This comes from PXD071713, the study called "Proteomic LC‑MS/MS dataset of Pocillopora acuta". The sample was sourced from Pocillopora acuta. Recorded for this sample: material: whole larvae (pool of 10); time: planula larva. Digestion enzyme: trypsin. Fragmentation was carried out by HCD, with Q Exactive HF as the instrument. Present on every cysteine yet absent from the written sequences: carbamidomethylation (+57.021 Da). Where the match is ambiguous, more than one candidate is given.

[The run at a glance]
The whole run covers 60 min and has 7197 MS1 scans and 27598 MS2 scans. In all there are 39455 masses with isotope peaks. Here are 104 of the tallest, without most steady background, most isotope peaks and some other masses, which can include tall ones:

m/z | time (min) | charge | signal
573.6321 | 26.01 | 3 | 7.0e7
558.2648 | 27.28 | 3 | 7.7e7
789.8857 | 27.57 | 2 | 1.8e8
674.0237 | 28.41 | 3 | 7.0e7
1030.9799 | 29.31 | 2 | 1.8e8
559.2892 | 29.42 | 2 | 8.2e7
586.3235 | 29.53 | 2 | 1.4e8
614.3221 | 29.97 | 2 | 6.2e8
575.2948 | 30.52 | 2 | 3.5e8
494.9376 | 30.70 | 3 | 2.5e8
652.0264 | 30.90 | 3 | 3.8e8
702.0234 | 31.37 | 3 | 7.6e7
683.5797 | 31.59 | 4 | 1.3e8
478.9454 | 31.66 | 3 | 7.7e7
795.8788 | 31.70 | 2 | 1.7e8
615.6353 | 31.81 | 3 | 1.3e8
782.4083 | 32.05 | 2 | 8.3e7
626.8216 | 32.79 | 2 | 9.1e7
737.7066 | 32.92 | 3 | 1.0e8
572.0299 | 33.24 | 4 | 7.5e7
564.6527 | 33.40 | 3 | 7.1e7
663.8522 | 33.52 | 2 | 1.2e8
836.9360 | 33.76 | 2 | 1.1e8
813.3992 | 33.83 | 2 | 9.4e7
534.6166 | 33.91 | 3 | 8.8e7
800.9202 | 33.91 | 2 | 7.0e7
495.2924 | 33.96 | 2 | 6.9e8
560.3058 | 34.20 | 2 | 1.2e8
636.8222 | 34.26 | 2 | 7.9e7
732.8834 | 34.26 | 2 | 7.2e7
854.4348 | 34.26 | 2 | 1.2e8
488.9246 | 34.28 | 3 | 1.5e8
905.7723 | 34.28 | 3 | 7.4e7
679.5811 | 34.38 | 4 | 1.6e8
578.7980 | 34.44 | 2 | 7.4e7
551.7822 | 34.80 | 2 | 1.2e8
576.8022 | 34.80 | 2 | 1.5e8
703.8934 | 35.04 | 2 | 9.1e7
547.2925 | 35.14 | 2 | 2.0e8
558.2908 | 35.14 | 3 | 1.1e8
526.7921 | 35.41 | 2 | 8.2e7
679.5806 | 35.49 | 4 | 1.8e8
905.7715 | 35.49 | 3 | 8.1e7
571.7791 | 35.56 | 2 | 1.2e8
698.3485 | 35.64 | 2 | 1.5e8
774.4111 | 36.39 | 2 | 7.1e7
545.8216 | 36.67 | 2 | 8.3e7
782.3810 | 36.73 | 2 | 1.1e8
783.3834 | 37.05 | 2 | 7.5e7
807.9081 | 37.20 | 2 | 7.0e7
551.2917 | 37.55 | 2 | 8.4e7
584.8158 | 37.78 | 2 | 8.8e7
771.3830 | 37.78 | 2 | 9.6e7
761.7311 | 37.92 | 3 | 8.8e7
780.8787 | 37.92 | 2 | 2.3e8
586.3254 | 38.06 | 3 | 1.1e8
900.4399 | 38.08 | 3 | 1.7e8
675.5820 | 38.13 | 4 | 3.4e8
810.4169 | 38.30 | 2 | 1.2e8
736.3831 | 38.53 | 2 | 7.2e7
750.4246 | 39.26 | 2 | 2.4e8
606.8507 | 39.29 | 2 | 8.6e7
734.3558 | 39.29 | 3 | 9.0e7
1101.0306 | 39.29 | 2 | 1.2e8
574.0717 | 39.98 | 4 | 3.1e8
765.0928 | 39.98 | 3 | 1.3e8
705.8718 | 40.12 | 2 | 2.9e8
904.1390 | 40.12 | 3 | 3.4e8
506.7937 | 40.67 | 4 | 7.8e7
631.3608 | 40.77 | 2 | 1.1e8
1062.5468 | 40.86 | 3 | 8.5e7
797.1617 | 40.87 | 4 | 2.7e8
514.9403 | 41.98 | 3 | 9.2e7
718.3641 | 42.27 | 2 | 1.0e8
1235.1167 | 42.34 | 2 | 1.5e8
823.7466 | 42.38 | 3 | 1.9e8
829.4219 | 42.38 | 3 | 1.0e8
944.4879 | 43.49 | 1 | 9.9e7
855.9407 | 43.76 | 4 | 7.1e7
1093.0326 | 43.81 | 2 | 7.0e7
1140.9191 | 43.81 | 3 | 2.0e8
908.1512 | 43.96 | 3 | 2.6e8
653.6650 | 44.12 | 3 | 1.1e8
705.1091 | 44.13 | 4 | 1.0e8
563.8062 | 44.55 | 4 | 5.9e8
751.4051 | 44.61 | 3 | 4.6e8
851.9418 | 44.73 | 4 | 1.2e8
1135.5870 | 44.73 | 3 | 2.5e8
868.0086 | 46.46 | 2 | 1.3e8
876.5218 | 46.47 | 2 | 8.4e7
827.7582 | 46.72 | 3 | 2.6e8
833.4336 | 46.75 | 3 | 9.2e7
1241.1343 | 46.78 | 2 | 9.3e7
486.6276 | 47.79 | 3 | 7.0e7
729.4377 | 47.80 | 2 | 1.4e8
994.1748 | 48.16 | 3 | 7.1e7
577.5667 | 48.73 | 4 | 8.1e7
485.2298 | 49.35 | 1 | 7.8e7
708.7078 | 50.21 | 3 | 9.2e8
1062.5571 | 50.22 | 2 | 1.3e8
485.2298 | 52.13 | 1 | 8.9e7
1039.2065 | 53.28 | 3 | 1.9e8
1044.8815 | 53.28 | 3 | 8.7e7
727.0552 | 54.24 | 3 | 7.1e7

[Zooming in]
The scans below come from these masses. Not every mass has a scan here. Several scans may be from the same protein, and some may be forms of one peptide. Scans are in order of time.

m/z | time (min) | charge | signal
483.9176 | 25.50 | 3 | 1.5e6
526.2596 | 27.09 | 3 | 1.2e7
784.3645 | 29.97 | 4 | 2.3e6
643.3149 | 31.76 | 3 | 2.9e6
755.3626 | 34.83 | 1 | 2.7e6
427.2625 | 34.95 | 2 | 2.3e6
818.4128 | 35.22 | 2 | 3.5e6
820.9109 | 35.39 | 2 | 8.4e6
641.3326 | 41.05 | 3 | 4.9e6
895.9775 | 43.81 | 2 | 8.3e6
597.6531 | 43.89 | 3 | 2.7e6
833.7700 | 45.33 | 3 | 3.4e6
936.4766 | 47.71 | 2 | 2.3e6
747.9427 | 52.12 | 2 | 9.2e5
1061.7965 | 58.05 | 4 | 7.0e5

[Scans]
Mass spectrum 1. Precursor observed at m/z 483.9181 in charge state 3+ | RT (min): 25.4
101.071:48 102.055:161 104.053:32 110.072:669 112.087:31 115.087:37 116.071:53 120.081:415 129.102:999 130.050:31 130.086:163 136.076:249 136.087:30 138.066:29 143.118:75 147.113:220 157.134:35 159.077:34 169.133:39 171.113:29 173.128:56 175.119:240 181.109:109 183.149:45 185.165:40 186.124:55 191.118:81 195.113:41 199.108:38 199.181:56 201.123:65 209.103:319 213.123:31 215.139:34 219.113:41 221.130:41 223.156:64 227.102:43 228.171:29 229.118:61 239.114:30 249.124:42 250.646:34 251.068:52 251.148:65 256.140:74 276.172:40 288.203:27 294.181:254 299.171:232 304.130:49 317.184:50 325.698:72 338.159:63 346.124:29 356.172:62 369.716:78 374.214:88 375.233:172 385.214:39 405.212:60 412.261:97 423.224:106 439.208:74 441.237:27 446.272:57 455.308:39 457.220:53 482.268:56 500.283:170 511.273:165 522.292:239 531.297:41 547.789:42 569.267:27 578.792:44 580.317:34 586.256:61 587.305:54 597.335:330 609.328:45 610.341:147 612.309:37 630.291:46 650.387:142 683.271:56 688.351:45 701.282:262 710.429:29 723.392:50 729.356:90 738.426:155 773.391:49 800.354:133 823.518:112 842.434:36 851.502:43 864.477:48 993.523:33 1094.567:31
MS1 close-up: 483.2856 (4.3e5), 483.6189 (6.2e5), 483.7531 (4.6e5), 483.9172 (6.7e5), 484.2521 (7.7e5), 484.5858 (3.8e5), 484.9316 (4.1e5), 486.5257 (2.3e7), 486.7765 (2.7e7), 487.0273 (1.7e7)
Likeliest peptide: HAFTEDVKVEFK
Certainty: 0.99
Also possible: none
Ion assignments: y1-H2O at 129.102, imm(H) at 110.072, imm(F) at 120.081, b2 at 209.103, b6 at 701.282, y2 at 294.181, y4 at 522.292, y1 at 147.113, y6^2 at 375.233, y1-NH3 at 130.086, imm(E) at 102.055, y5 at 650.387, b7 at 800.354, a2 at 181.109, y3 at 423.224, internal-AF-CO at 191.118, b4-H2O at 439.208, y5^2 at 325.698, internal-VE-CO at 201.123, b3-H2O at 338.159, b3 at 356.172, b5 at 586.256, internal-VE at 229.118, y3-H2O at 405.212, b6-H2O at 683.271, b4 at 457.220, y5-NH3^2 at 317.184, y7 at 864.477, b10^2 at 578.792, y9^2 at 547.789, internal-FT at 249.124, internal-FT-CO at 221.130, internal-AF at 219.113, y2-H2O at 276.172, y8 at 993.523, y9 at 1094.567, internal-VK at 228.171, internal-TED at 346.124

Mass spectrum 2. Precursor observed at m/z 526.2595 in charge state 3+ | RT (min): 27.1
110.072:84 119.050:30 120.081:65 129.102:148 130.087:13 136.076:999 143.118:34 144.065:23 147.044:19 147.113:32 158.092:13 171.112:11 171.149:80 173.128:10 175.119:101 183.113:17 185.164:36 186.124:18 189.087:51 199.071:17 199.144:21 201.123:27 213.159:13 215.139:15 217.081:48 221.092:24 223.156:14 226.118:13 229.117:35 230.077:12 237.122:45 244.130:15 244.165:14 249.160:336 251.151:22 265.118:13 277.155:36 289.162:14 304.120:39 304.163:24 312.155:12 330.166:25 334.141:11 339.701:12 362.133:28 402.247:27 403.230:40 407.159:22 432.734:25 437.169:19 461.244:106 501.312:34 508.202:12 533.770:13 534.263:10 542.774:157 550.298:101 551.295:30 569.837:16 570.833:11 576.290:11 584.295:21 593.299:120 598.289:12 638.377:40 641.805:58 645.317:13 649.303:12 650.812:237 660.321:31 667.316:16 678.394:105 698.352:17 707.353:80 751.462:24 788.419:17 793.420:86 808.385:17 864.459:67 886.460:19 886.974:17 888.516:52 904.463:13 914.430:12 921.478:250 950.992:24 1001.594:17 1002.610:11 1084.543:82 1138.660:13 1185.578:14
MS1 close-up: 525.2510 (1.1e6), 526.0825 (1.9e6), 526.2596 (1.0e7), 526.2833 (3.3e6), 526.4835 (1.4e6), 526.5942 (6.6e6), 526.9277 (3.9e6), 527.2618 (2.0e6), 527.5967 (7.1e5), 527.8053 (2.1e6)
Likeliest peptide: YLDTYGADKFVER
Certainty: 0.99
Also possible: none
Ion assignments: imm(Y) at 136.076, a2 at 249.160, y8 at 921.478, y11^2 at 650.812, y9^2 at 542.774, y10^2 at 593.299, y8^2 at 461.244, y5 at 678.394, y4 at 550.298, y1 at 175.119, y6 at 793.420, y9 at 1084.543, y12^2 at 707.353, y7 at 864.459, imm(F) at 120.081, y11-H2O^2 at 641.805, internal-DT-CO at 189.087, internal-DT at 217.081, internal-TY-CO at 237.122, y3 at 403.230, b2 at 277.155, internal-LD at 229.117, internal-LD-CO at 201.123, y7^2 at 432.734, internal-LDT at 330.166, y2 at 304.163, internal-YG at 221.092, internal-YGAD at 407.159, y10-H2O^2 at 584.295, internal-DTYG at 437.169, y12-H2O^2 at 698.352, internal-DT-H2O at 199.071, internal-DK at 244.130, y1-NH3 at 158.092, y9-H2O^2 at 533.770, internal-TY at 265.118, y5^2 at 339.701, internal-LDT-H2O at 312.155, y9-NH3^2 at 534.263

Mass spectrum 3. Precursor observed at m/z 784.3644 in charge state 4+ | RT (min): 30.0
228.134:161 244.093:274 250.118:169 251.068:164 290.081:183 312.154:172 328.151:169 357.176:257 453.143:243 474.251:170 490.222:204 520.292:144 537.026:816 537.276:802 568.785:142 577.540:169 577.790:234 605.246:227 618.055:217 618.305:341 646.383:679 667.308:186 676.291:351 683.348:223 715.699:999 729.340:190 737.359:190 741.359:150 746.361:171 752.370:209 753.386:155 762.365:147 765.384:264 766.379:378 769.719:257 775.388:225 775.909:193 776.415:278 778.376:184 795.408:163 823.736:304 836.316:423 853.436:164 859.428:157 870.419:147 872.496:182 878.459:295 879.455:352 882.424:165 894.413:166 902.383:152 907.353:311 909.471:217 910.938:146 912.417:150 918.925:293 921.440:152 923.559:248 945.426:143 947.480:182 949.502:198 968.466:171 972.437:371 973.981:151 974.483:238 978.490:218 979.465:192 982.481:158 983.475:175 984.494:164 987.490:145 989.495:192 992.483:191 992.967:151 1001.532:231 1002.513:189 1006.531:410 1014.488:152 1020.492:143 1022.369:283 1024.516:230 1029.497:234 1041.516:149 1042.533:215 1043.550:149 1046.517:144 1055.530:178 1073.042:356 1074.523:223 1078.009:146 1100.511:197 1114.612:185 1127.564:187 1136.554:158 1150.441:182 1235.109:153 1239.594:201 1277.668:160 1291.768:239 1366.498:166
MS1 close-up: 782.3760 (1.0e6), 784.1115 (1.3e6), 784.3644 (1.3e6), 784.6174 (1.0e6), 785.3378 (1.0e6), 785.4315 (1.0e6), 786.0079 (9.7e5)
Likeliest peptide: unknown

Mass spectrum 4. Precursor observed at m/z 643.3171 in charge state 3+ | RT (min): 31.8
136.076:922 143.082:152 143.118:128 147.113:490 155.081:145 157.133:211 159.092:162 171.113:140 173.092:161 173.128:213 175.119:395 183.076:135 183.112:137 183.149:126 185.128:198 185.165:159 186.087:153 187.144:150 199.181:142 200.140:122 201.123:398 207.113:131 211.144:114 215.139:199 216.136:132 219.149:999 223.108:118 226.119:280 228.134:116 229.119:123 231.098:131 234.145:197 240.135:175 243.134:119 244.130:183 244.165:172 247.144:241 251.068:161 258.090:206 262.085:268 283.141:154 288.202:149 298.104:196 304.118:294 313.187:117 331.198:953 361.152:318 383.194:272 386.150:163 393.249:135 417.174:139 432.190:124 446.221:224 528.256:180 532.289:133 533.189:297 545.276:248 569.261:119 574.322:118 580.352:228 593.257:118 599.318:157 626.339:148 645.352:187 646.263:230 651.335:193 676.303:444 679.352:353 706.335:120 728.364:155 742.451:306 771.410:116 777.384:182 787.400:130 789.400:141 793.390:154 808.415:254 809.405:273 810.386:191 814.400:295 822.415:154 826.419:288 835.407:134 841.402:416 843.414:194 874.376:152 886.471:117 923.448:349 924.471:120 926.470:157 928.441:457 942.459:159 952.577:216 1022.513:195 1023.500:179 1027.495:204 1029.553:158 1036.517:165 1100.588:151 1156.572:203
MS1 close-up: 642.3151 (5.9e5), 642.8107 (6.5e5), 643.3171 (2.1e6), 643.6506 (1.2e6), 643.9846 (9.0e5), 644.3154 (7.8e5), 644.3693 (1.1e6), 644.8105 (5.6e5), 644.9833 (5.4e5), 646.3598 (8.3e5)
Likeliest peptide: FVPCQM[+15.9949]LLDYAKDPSK
Certainty: 0.99
Also possible: none
Ion assignments: a2 at 219.149, y3 at 331.198, imm(Y) at 136.076, y1 at 147.113, y14^2 at 841.402, y8 at 923.448, y14-CH4SO^2 at 809.405, y7 at 808.415, b2 at 247.144, internal-PCQM[+15.9949]L at 646.263, y4 at 446.221, y2 at 234.145, y6 at 645.352, y9 at 1036.517, internal-PCQ at 386.150, y2-H2O at 216.136, y5 at 574.322, y3-H2O at 313.187

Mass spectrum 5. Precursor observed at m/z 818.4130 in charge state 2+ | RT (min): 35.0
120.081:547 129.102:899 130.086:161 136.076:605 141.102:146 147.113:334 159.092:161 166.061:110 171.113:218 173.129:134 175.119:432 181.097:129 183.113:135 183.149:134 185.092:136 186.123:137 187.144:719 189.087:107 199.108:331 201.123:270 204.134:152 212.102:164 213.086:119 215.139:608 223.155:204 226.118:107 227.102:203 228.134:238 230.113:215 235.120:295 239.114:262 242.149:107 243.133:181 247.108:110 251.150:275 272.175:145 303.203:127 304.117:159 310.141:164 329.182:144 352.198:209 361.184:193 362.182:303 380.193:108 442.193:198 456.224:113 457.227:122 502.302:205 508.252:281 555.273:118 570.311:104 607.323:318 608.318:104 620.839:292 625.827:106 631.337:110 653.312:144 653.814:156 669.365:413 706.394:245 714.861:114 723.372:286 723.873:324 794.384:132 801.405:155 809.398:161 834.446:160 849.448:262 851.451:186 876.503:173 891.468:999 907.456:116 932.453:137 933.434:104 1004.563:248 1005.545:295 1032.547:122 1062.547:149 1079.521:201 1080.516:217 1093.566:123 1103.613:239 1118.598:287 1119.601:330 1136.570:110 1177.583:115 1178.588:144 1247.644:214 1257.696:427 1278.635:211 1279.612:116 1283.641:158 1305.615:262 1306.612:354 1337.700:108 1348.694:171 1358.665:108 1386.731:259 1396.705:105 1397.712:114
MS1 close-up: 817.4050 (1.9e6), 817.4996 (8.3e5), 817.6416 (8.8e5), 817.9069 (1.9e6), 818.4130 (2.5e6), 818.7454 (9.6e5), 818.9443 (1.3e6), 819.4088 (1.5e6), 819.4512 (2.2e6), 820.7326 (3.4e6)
Likeliest peptide: TSPTENLGQVVFGER isolated at M+2
Certainty: 0.99
Also possible: none
Ion assignments: y8 at 891.468, imm(F) at 120.081, y1 at 175.119, y10+i at 1119.601, y13^2+i at 723.873, y5 at 607.323, y10 at 1118.598, y13^2 at 723.372, y4 at 508.252, y9 at 1004.563, y6 at 706.394, y11 at 1247.644, internal-PTEN at 442.193, y3 at 361.184, y12 at 1348.694, y7 at 834.446, y13-NH3^2 at 714.861, b2 at 189.087

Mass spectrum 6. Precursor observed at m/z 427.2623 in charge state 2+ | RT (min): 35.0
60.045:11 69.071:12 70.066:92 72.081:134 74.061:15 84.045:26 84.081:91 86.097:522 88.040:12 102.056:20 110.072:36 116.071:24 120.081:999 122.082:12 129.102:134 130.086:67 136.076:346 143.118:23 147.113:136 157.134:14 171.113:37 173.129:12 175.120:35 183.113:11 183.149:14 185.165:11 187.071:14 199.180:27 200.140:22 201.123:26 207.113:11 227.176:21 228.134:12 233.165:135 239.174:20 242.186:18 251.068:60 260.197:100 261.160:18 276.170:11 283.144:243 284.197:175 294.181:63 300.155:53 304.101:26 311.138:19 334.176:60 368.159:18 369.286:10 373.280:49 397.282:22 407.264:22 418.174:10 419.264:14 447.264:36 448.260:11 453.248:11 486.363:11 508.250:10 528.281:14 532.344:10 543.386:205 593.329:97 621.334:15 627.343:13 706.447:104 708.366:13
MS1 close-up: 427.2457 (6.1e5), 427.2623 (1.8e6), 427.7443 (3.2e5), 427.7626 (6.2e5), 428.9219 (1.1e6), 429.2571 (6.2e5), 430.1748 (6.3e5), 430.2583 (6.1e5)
Likeliest peptide: FYGILIK
Certainty: 0.99
Also possible: none
Ion assignments: imm(F) at 120.081, imm(L/I) at 86.097, imm(Y) at 136.076, a2 at 283.144, y5 at 543.386, internal-GIL at 284.197, y1 at 147.113, y1-H2O at 129.102, y6 at 706.447, y2 at 260.197, imm(K-NH3) at 84.081, y1-NH3 at 130.086, internal-YGI at 334.176, y3 at 373.280, internal-GI at 171.113, internal-IL-CO at 199.180, internal-GI-CO at 143.118, internal-GILI at 397.282, internal-IL at 227.176, b2 at 311.138, b3 at 368.159, y2-H2O at 242.186, y4 at 486.363

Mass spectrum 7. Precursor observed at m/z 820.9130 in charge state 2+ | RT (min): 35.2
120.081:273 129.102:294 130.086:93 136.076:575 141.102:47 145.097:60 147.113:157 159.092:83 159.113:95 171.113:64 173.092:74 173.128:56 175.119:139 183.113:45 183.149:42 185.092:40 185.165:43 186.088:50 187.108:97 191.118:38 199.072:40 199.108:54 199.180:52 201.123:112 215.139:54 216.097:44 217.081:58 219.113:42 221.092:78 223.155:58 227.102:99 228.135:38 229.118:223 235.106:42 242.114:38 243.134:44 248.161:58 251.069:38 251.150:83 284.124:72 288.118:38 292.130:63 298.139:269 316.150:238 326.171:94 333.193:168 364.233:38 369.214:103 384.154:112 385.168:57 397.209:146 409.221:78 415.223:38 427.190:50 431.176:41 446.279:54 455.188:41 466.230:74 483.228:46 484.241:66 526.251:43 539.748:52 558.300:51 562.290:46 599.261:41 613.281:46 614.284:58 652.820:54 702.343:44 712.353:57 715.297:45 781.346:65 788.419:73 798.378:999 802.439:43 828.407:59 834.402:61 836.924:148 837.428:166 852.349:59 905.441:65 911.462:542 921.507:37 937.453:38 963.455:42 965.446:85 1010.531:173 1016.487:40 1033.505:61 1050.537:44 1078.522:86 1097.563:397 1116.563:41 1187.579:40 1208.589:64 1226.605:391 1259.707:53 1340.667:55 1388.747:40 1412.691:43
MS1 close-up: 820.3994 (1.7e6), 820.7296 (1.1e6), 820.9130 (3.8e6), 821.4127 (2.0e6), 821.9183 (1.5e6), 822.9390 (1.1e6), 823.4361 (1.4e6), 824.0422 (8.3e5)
Likeliest peptide: LDSVESVIPYEYAR
Certainty: 0.99
Also possible: none
Ion assignments: y6 at 798.378, imm(Y) at 136.076, y7 at 911.462, y9 at 1097.563, y10 at 1226.605, b3-H2O at 298.139, b3 at 316.150, b2 at 229.118, y8 at 1010.531, b4-H2O at 397.209, y1 at 175.119, a2 at 201.123, internal-SV at 187.108, internal-SV-CO at 159.113, y3 at 409.221, y6-NH3 at 781.346, y10-H2O at 1208.589, internal-ES at 217.081, b7-H2O at 712.353, b6-H2O at 613.281, b5-H2O at 526.251, internal-YA at 235.106, internal-DSVE at 431.176, internal-ES-H2O at 199.072, b4 at 415.223

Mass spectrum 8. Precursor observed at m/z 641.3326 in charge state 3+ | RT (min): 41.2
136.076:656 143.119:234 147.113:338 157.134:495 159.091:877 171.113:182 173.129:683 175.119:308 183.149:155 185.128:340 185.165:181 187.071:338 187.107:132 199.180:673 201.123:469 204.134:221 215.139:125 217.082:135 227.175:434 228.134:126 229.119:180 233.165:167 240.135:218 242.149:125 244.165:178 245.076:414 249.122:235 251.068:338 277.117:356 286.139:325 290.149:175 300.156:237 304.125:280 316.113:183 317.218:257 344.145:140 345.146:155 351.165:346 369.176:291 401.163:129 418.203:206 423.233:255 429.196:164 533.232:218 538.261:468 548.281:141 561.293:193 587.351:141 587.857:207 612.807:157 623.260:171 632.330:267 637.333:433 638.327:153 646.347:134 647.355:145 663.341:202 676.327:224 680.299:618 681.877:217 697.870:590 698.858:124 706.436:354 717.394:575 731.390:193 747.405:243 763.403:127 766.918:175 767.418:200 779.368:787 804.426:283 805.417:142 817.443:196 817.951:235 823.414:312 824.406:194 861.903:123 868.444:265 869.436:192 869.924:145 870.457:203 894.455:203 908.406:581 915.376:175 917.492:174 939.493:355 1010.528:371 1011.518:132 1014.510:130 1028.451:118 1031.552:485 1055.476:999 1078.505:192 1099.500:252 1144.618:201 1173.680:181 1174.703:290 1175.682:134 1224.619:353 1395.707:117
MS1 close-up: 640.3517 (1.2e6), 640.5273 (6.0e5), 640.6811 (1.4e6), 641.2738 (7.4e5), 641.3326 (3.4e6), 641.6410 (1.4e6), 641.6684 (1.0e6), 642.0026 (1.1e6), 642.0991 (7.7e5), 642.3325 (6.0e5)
Likeliest peptide: LADEVGIDVAAHVAEDLGK
Certainty: 0.99
Also possible: none
Ion assignments: y14^2 at 697.870, a2 at 157.134, y10 at 1010.528, y9 at 939.493, y12 at 1224.619, b2 at 185.128, y1 at 147.113, internal-EVG at 286.139, y6 at 632.330, y8 at 868.444, y3 at 317.218, y15^2 at 747.405, b3 at 300.156, y2 at 204.134, b9-H2O at 894.455, y7 at 731.390, y5 at 561.293, y17^2 at 869.436, internal-ADE at 316.113, b4 at 429.196, y12^2 at 612.807, internal-DEV at 344.145, y2-NH3 at 187.107, internal-VAA at 242.149

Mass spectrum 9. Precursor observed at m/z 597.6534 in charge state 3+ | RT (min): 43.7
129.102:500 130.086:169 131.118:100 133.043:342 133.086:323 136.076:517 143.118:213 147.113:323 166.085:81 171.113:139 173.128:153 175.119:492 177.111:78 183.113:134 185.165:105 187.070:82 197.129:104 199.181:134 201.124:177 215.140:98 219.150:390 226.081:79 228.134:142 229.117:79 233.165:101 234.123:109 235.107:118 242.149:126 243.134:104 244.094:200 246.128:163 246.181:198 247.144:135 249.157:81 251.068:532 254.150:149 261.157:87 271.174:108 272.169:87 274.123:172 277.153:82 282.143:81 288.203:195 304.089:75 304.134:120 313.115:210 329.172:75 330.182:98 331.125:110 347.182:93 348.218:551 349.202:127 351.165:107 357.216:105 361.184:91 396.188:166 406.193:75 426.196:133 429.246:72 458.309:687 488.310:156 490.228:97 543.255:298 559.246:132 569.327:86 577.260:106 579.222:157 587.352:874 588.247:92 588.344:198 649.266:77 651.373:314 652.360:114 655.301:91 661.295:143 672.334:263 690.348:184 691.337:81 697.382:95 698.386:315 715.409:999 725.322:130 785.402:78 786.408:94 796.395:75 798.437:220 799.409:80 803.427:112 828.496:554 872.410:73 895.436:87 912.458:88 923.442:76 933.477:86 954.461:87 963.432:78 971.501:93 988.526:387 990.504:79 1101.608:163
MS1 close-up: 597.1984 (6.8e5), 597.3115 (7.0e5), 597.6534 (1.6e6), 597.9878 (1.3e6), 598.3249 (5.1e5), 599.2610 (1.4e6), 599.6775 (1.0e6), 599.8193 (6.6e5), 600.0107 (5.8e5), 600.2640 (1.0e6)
Likeliest peptide: FVNESILCLQEGILR
Certainty: 0.99
Also possible: none
Ion assignments: y6 at 715.409, y5 at 587.352, y4 at 458.309, y7 at 828.496, y1 at 175.119, a2 at 219.150, y8 at 988.526, imm(C(cam)) at 133.043, y6-NH3 at 698.386, y11^2 at 651.373, b6-H2O at 672.334, internal-NES-H2O at 313.115, y2 at 288.203, b6 at 690.348, y9 at 1101.608, b2 at 247.144, b5-H2O at 559.246, y6-H2O^2 at 349.202, b7 at 803.427, internal-NES at 331.125, y2-NH3 at 271.174, b5 at 577.260, b4 at 490.228, b7-NH3 at 786.408, y8-NH3 at 971.501, b3 at 361.184

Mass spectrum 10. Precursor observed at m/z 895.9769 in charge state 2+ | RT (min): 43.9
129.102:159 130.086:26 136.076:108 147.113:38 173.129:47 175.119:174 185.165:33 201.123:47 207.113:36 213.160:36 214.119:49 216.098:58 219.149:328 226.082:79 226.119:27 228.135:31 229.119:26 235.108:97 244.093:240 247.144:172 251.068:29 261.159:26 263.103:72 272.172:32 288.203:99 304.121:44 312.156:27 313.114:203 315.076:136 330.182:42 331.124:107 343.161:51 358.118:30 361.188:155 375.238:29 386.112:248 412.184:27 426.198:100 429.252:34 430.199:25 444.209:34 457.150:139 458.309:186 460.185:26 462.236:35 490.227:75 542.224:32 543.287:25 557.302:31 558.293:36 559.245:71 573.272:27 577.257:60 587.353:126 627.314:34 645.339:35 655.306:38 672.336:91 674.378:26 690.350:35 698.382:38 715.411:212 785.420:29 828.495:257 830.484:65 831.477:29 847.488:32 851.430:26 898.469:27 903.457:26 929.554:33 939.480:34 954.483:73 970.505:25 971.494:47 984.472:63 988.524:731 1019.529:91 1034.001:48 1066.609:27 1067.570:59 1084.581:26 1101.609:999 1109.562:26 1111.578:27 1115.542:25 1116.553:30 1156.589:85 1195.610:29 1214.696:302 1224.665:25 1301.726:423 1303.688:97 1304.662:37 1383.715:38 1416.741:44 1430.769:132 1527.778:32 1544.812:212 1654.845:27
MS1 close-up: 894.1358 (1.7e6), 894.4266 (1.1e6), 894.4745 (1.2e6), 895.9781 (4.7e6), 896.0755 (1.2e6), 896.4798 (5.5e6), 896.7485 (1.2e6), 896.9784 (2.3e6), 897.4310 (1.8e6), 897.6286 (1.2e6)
The same neutral mass as scan 9, in a different charge state and at about the same time. Recurring here: that scan's y1, y2, y4, y5, y6, y7, y8 and y9.
Likeliest peptide: FVNESILCLQEGILR
Certainty: 0.99
Also possible: none
Ion assignments: y9 at 1101.609, y8 at 988.524, y11 at 1301.726, a2 at 219.149, y10 at 1214.696, y7 at 828.495, internal-NE at 244.093, y6 at 715.411, y13 at 1544.812, internal-NES-H2O at 313.114, y4 at 458.309, y1 at 175.119, b2 at 247.144, b3 at 361.188, y12 at 1430.769, y5 at 587.353, internal-NES at 331.124, y2 at 288.203, b6-H2O at 672.336, internal-NE-H2O at 226.082, b4 at 490.227, b5 at 577.257, internal-NE-CO at 216.098, internal-VNE at 343.161, internal-VN at 214.119, internal-SI at 201.123, y8-NH3 at 971.494, internal-SI-CO at 173.129, y6-NH3 at 698.382, b6 at 690.350, a4 at 462.236, internal-NESI at 444.209, y13-NH3 at 1527.778, b7-H2O at 785.420, y9-NH3 at 1084.581

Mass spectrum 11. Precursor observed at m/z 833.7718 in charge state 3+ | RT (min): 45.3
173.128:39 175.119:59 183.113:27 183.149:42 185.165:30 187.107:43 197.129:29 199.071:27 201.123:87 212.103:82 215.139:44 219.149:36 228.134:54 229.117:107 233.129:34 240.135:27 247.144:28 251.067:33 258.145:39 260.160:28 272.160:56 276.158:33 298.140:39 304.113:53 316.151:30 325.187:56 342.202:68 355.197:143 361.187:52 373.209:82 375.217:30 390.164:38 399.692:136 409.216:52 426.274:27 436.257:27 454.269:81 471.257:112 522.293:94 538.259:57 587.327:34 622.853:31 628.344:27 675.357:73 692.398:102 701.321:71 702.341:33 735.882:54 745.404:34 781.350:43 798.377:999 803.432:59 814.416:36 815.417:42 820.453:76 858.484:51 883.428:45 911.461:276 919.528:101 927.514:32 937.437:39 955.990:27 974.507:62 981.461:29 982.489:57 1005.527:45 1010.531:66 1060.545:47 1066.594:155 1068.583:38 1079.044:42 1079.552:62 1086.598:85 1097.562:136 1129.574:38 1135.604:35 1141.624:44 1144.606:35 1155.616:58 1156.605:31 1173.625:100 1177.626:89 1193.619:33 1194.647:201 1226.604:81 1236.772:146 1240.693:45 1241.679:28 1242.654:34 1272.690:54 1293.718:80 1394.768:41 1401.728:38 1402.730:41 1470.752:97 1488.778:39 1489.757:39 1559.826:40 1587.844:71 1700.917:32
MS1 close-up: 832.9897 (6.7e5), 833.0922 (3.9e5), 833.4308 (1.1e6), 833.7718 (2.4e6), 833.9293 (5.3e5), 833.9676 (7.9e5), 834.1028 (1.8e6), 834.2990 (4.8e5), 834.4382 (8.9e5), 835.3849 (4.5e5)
Likeliest peptide: IDLFVNRLDSVESVIPYEYAR isolated at M+1
Certainty: 0.99
Also possible: none
Ion assignments: y6 at 798.377, y7 at 911.461, y6^2 at 399.692, y9 at 1097.562, b4-H2O at 471.257, b2 at 229.117, b10 at 1173.625, b13-H2O at 1470.752, a2 at 201.123, b9 at 1086.598, y10 at 1226.604, b14 at 1587.844, y5 at 701.321, b3 at 342.202, y8 at 1010.531, y9-H2O at 1079.552, y1 at 175.119, b10-H2O at 1155.616, y4 at 538.259, b13-H2O^2 at 735.882, b11 at 1272.690, internal-FVN at 361.187, y3 at 409.216, b7 at 858.484, y17^2 at 1005.527, y6-NH3 at 781.350, internal-SV at 187.107, y18^2 at 1079.044, b12+i at 1402.730, b13 at 1488.778, internal-LDS-H2O at 298.140, b12 at 1401.728, internal-PYE at 390.164, b9-H2O at 1068.583, internal-FV-CO at 219.149, y19^2 at 1135.604, b10^2 at 587.327, b15 at 1700.917, b10-NH3 at 1156.605, internal-LDS at 316.151, internal-FV at 247.144, b11-NH3^2 at 628.344, y16^2 at 955.990

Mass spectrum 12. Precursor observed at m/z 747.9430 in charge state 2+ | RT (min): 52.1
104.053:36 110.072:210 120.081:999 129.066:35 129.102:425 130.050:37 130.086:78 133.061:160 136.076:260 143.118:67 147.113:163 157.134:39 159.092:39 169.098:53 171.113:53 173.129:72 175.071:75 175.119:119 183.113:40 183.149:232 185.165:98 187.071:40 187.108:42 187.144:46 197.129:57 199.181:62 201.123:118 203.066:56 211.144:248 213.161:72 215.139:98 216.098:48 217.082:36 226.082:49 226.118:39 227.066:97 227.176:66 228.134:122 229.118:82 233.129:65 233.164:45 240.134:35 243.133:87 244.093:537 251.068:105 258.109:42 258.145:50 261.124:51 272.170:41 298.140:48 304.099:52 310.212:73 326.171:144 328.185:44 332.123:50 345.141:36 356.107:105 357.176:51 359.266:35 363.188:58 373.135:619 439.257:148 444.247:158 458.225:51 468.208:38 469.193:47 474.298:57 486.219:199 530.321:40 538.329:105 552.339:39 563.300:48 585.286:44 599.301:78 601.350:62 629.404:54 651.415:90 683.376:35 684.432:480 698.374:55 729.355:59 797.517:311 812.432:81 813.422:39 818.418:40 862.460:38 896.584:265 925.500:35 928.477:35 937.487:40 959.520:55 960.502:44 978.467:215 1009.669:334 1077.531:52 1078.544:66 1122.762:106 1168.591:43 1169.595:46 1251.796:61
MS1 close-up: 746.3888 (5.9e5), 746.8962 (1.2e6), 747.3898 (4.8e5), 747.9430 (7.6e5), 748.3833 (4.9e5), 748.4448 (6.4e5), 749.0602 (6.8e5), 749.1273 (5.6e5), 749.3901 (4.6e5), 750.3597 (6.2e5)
Likeliest peptide: DQEILVLPLDLVK
Certainty: 0.99
Also possible: none
Ion assignments: b3 at 373.135, b2 at 244.093, y6 at 684.432, y1-H2O at 129.102, y9 at 1009.669, y7 at 797.517, y8 at 896.584, b4 at 486.219, y1 at 147.113, internal-LPLD at 439.257, internal-PLD at 326.171, y10 at 1122.762, b3-NH3 at 356.107, internal-PLDLV at 538.329, b2-NH3 at 227.066, b5 at 599.301, y1-NH3 at 130.086, internal-VLP at 310.212, y11 at 1251.796, y4 at 474.298, b6 at 698.374, a4 at 458.225, b2-H2O at 226.082, a2 at 216.098, b4-NH3 at 469.193, internal-DLV at 328.185, b4-H2O at 468.208, a3 at 345.141, y3 at 359.266

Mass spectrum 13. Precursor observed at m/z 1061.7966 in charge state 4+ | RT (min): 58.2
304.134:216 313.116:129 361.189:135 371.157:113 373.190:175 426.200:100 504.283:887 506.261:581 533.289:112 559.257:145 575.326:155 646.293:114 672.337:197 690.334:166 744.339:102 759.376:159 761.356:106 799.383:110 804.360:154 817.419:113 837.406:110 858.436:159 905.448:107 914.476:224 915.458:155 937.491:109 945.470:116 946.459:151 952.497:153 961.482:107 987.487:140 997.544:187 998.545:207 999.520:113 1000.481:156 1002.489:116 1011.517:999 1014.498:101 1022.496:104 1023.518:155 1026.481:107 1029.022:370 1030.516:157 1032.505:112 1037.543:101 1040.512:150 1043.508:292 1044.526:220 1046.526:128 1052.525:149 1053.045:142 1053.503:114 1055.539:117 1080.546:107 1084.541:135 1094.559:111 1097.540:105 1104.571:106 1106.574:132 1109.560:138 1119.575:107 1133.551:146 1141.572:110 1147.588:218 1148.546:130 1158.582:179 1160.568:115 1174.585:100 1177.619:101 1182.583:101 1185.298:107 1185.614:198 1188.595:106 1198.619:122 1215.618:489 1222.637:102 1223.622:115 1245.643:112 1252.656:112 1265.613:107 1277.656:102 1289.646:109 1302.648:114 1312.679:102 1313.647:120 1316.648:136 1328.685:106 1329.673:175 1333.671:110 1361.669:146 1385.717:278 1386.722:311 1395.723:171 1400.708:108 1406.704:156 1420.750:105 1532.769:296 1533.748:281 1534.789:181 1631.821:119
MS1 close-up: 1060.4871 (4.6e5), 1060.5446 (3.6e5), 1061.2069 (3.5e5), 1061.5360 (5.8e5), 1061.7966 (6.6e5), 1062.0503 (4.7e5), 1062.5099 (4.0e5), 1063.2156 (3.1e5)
Likeliest peptide: FVNESILCLQEGILRNPVDGDIGAVFGLGFPPFHGGPFR isolated at M+2
Certainty: 0.80
Also possible: FVNESILCLQEGILRN[+0.9840]PVDGDIGAVFGLGFPPFHGGPFR isolated at M+1, 0.05
A deamidated peptide is hard to tell from a heavier isotope of the unmodified one.
Ion assignments (best match): y9 at 1011.517, y9^2 at 506.261, y11 at 1215.618, y13+i at 1386.722, y14 at 1532.769, y13 at 1385.717, y8 at 914.476, b21^2 at 1185.614, b6-H2O at 672.337, y10 at 1158.582, b6 at 690.334, b5-H2O at 559.257, b3 at 361.189, y25^2 at 1313.647, y15 at 1631.821, y7 at 817.419, y5 at 533.289, b11 at 1333.671, y10-NH3 at 1141.572, y21^2 at 1080.546, b20-NH3^2 at 1119.575, y12 at 1328.685, y34^3 at 1222.637, y20-NH3^2 at 1014.498, internal-NPVD at 426.200

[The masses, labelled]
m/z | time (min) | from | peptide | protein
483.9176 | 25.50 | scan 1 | HAFTEDVKVEFK | Dehydrogenase/reductase SDR family member 7 (A0A3M6U6M9)
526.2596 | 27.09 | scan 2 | YLDTYGADKFVER | Trifunctional enzyme subunit alpha, mitochondrial (A0A3M6TTN7)
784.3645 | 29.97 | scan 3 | unassigned | -
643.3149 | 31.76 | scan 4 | FVPCQM[+15.9949]LLDYAKDPSK | Trifunctional enzyme subunit alpha, mitochondrial (A0A3M6TTN7)
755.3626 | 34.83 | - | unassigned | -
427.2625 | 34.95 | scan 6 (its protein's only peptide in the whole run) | FYGILIK | EF-hand domain-containing protein (A0A3M6UXJ1) (rests on one peptide)
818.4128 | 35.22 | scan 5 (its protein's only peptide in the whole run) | TSPTENLGQVVFGER isolated at M+2 | Transmembrane 9 superfamily member (A0AAU9XGF8) (rests on one peptide)
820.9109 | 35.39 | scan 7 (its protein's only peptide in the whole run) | LDSVESVIPYEYAR | Transmembrane 9 superfamily member (A0AAU9XGF8) (rests on one peptide)
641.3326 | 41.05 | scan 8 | LADEVGIDVAAHVAEDLGK | Trifunctional enzyme subunit alpha, mitochondrial (A0A3M6TTN7)
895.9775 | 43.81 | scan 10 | FVNESILCLQEGILR | Trifunctional enzyme subunit alpha, mitochondrial (A0A3M6TTN7)
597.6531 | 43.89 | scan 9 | FVNESILCLQEGILR | Trifunctional enzyme subunit alpha, mitochondrial (A0A3M6TTN7)
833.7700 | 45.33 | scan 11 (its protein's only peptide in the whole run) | IDLFVNRLDSVESVIPYEYAR isolated at M+1 | Transmembrane 9 superfamily member (A0AAU9XGF8) (rests on one peptide)
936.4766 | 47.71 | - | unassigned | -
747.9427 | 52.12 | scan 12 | DQEILVLPLDLVK | Dehydrogenase/reductase SDR family member 7 (A0A3M6U6M9)
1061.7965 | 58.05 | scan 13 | FVNESILCLQEGILRNPVDGDIGAVFGLGFPPFHGGPFR isolated at M+2 (uncertain) | Trifunctional enzyme subunit alpha, mitochondrial (A0A3M6TTN7)

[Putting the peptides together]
- Scans 1 and 12: 2 peptides of Dehydrogenase/reductase SDR family member 7 (pdam_00014432, A0A3M6U6M9, Pocillopora damicornis). These scans cover residues 130-142 and 271-282 of its 675 residues.
- Scans 2, 4, 8, 9, 10 and 13: 5 peptides of Trifunctional enzyme subunit alpha, mitochondrial (pdam_00012738, A0A3M6TTN7, Pocillopora damicornis). These scans cover residues 578-596, 670-721 and 734-749 of its 754 residues.
- Scans 5, 7 and 11: 3 peptides of Transmembrane 9 superfamily member (PMEA_00022757, A0AAU9XGF8, Pocillopora meandrina). These scans cover residues 49-69 and 80-94 of its 661 residues.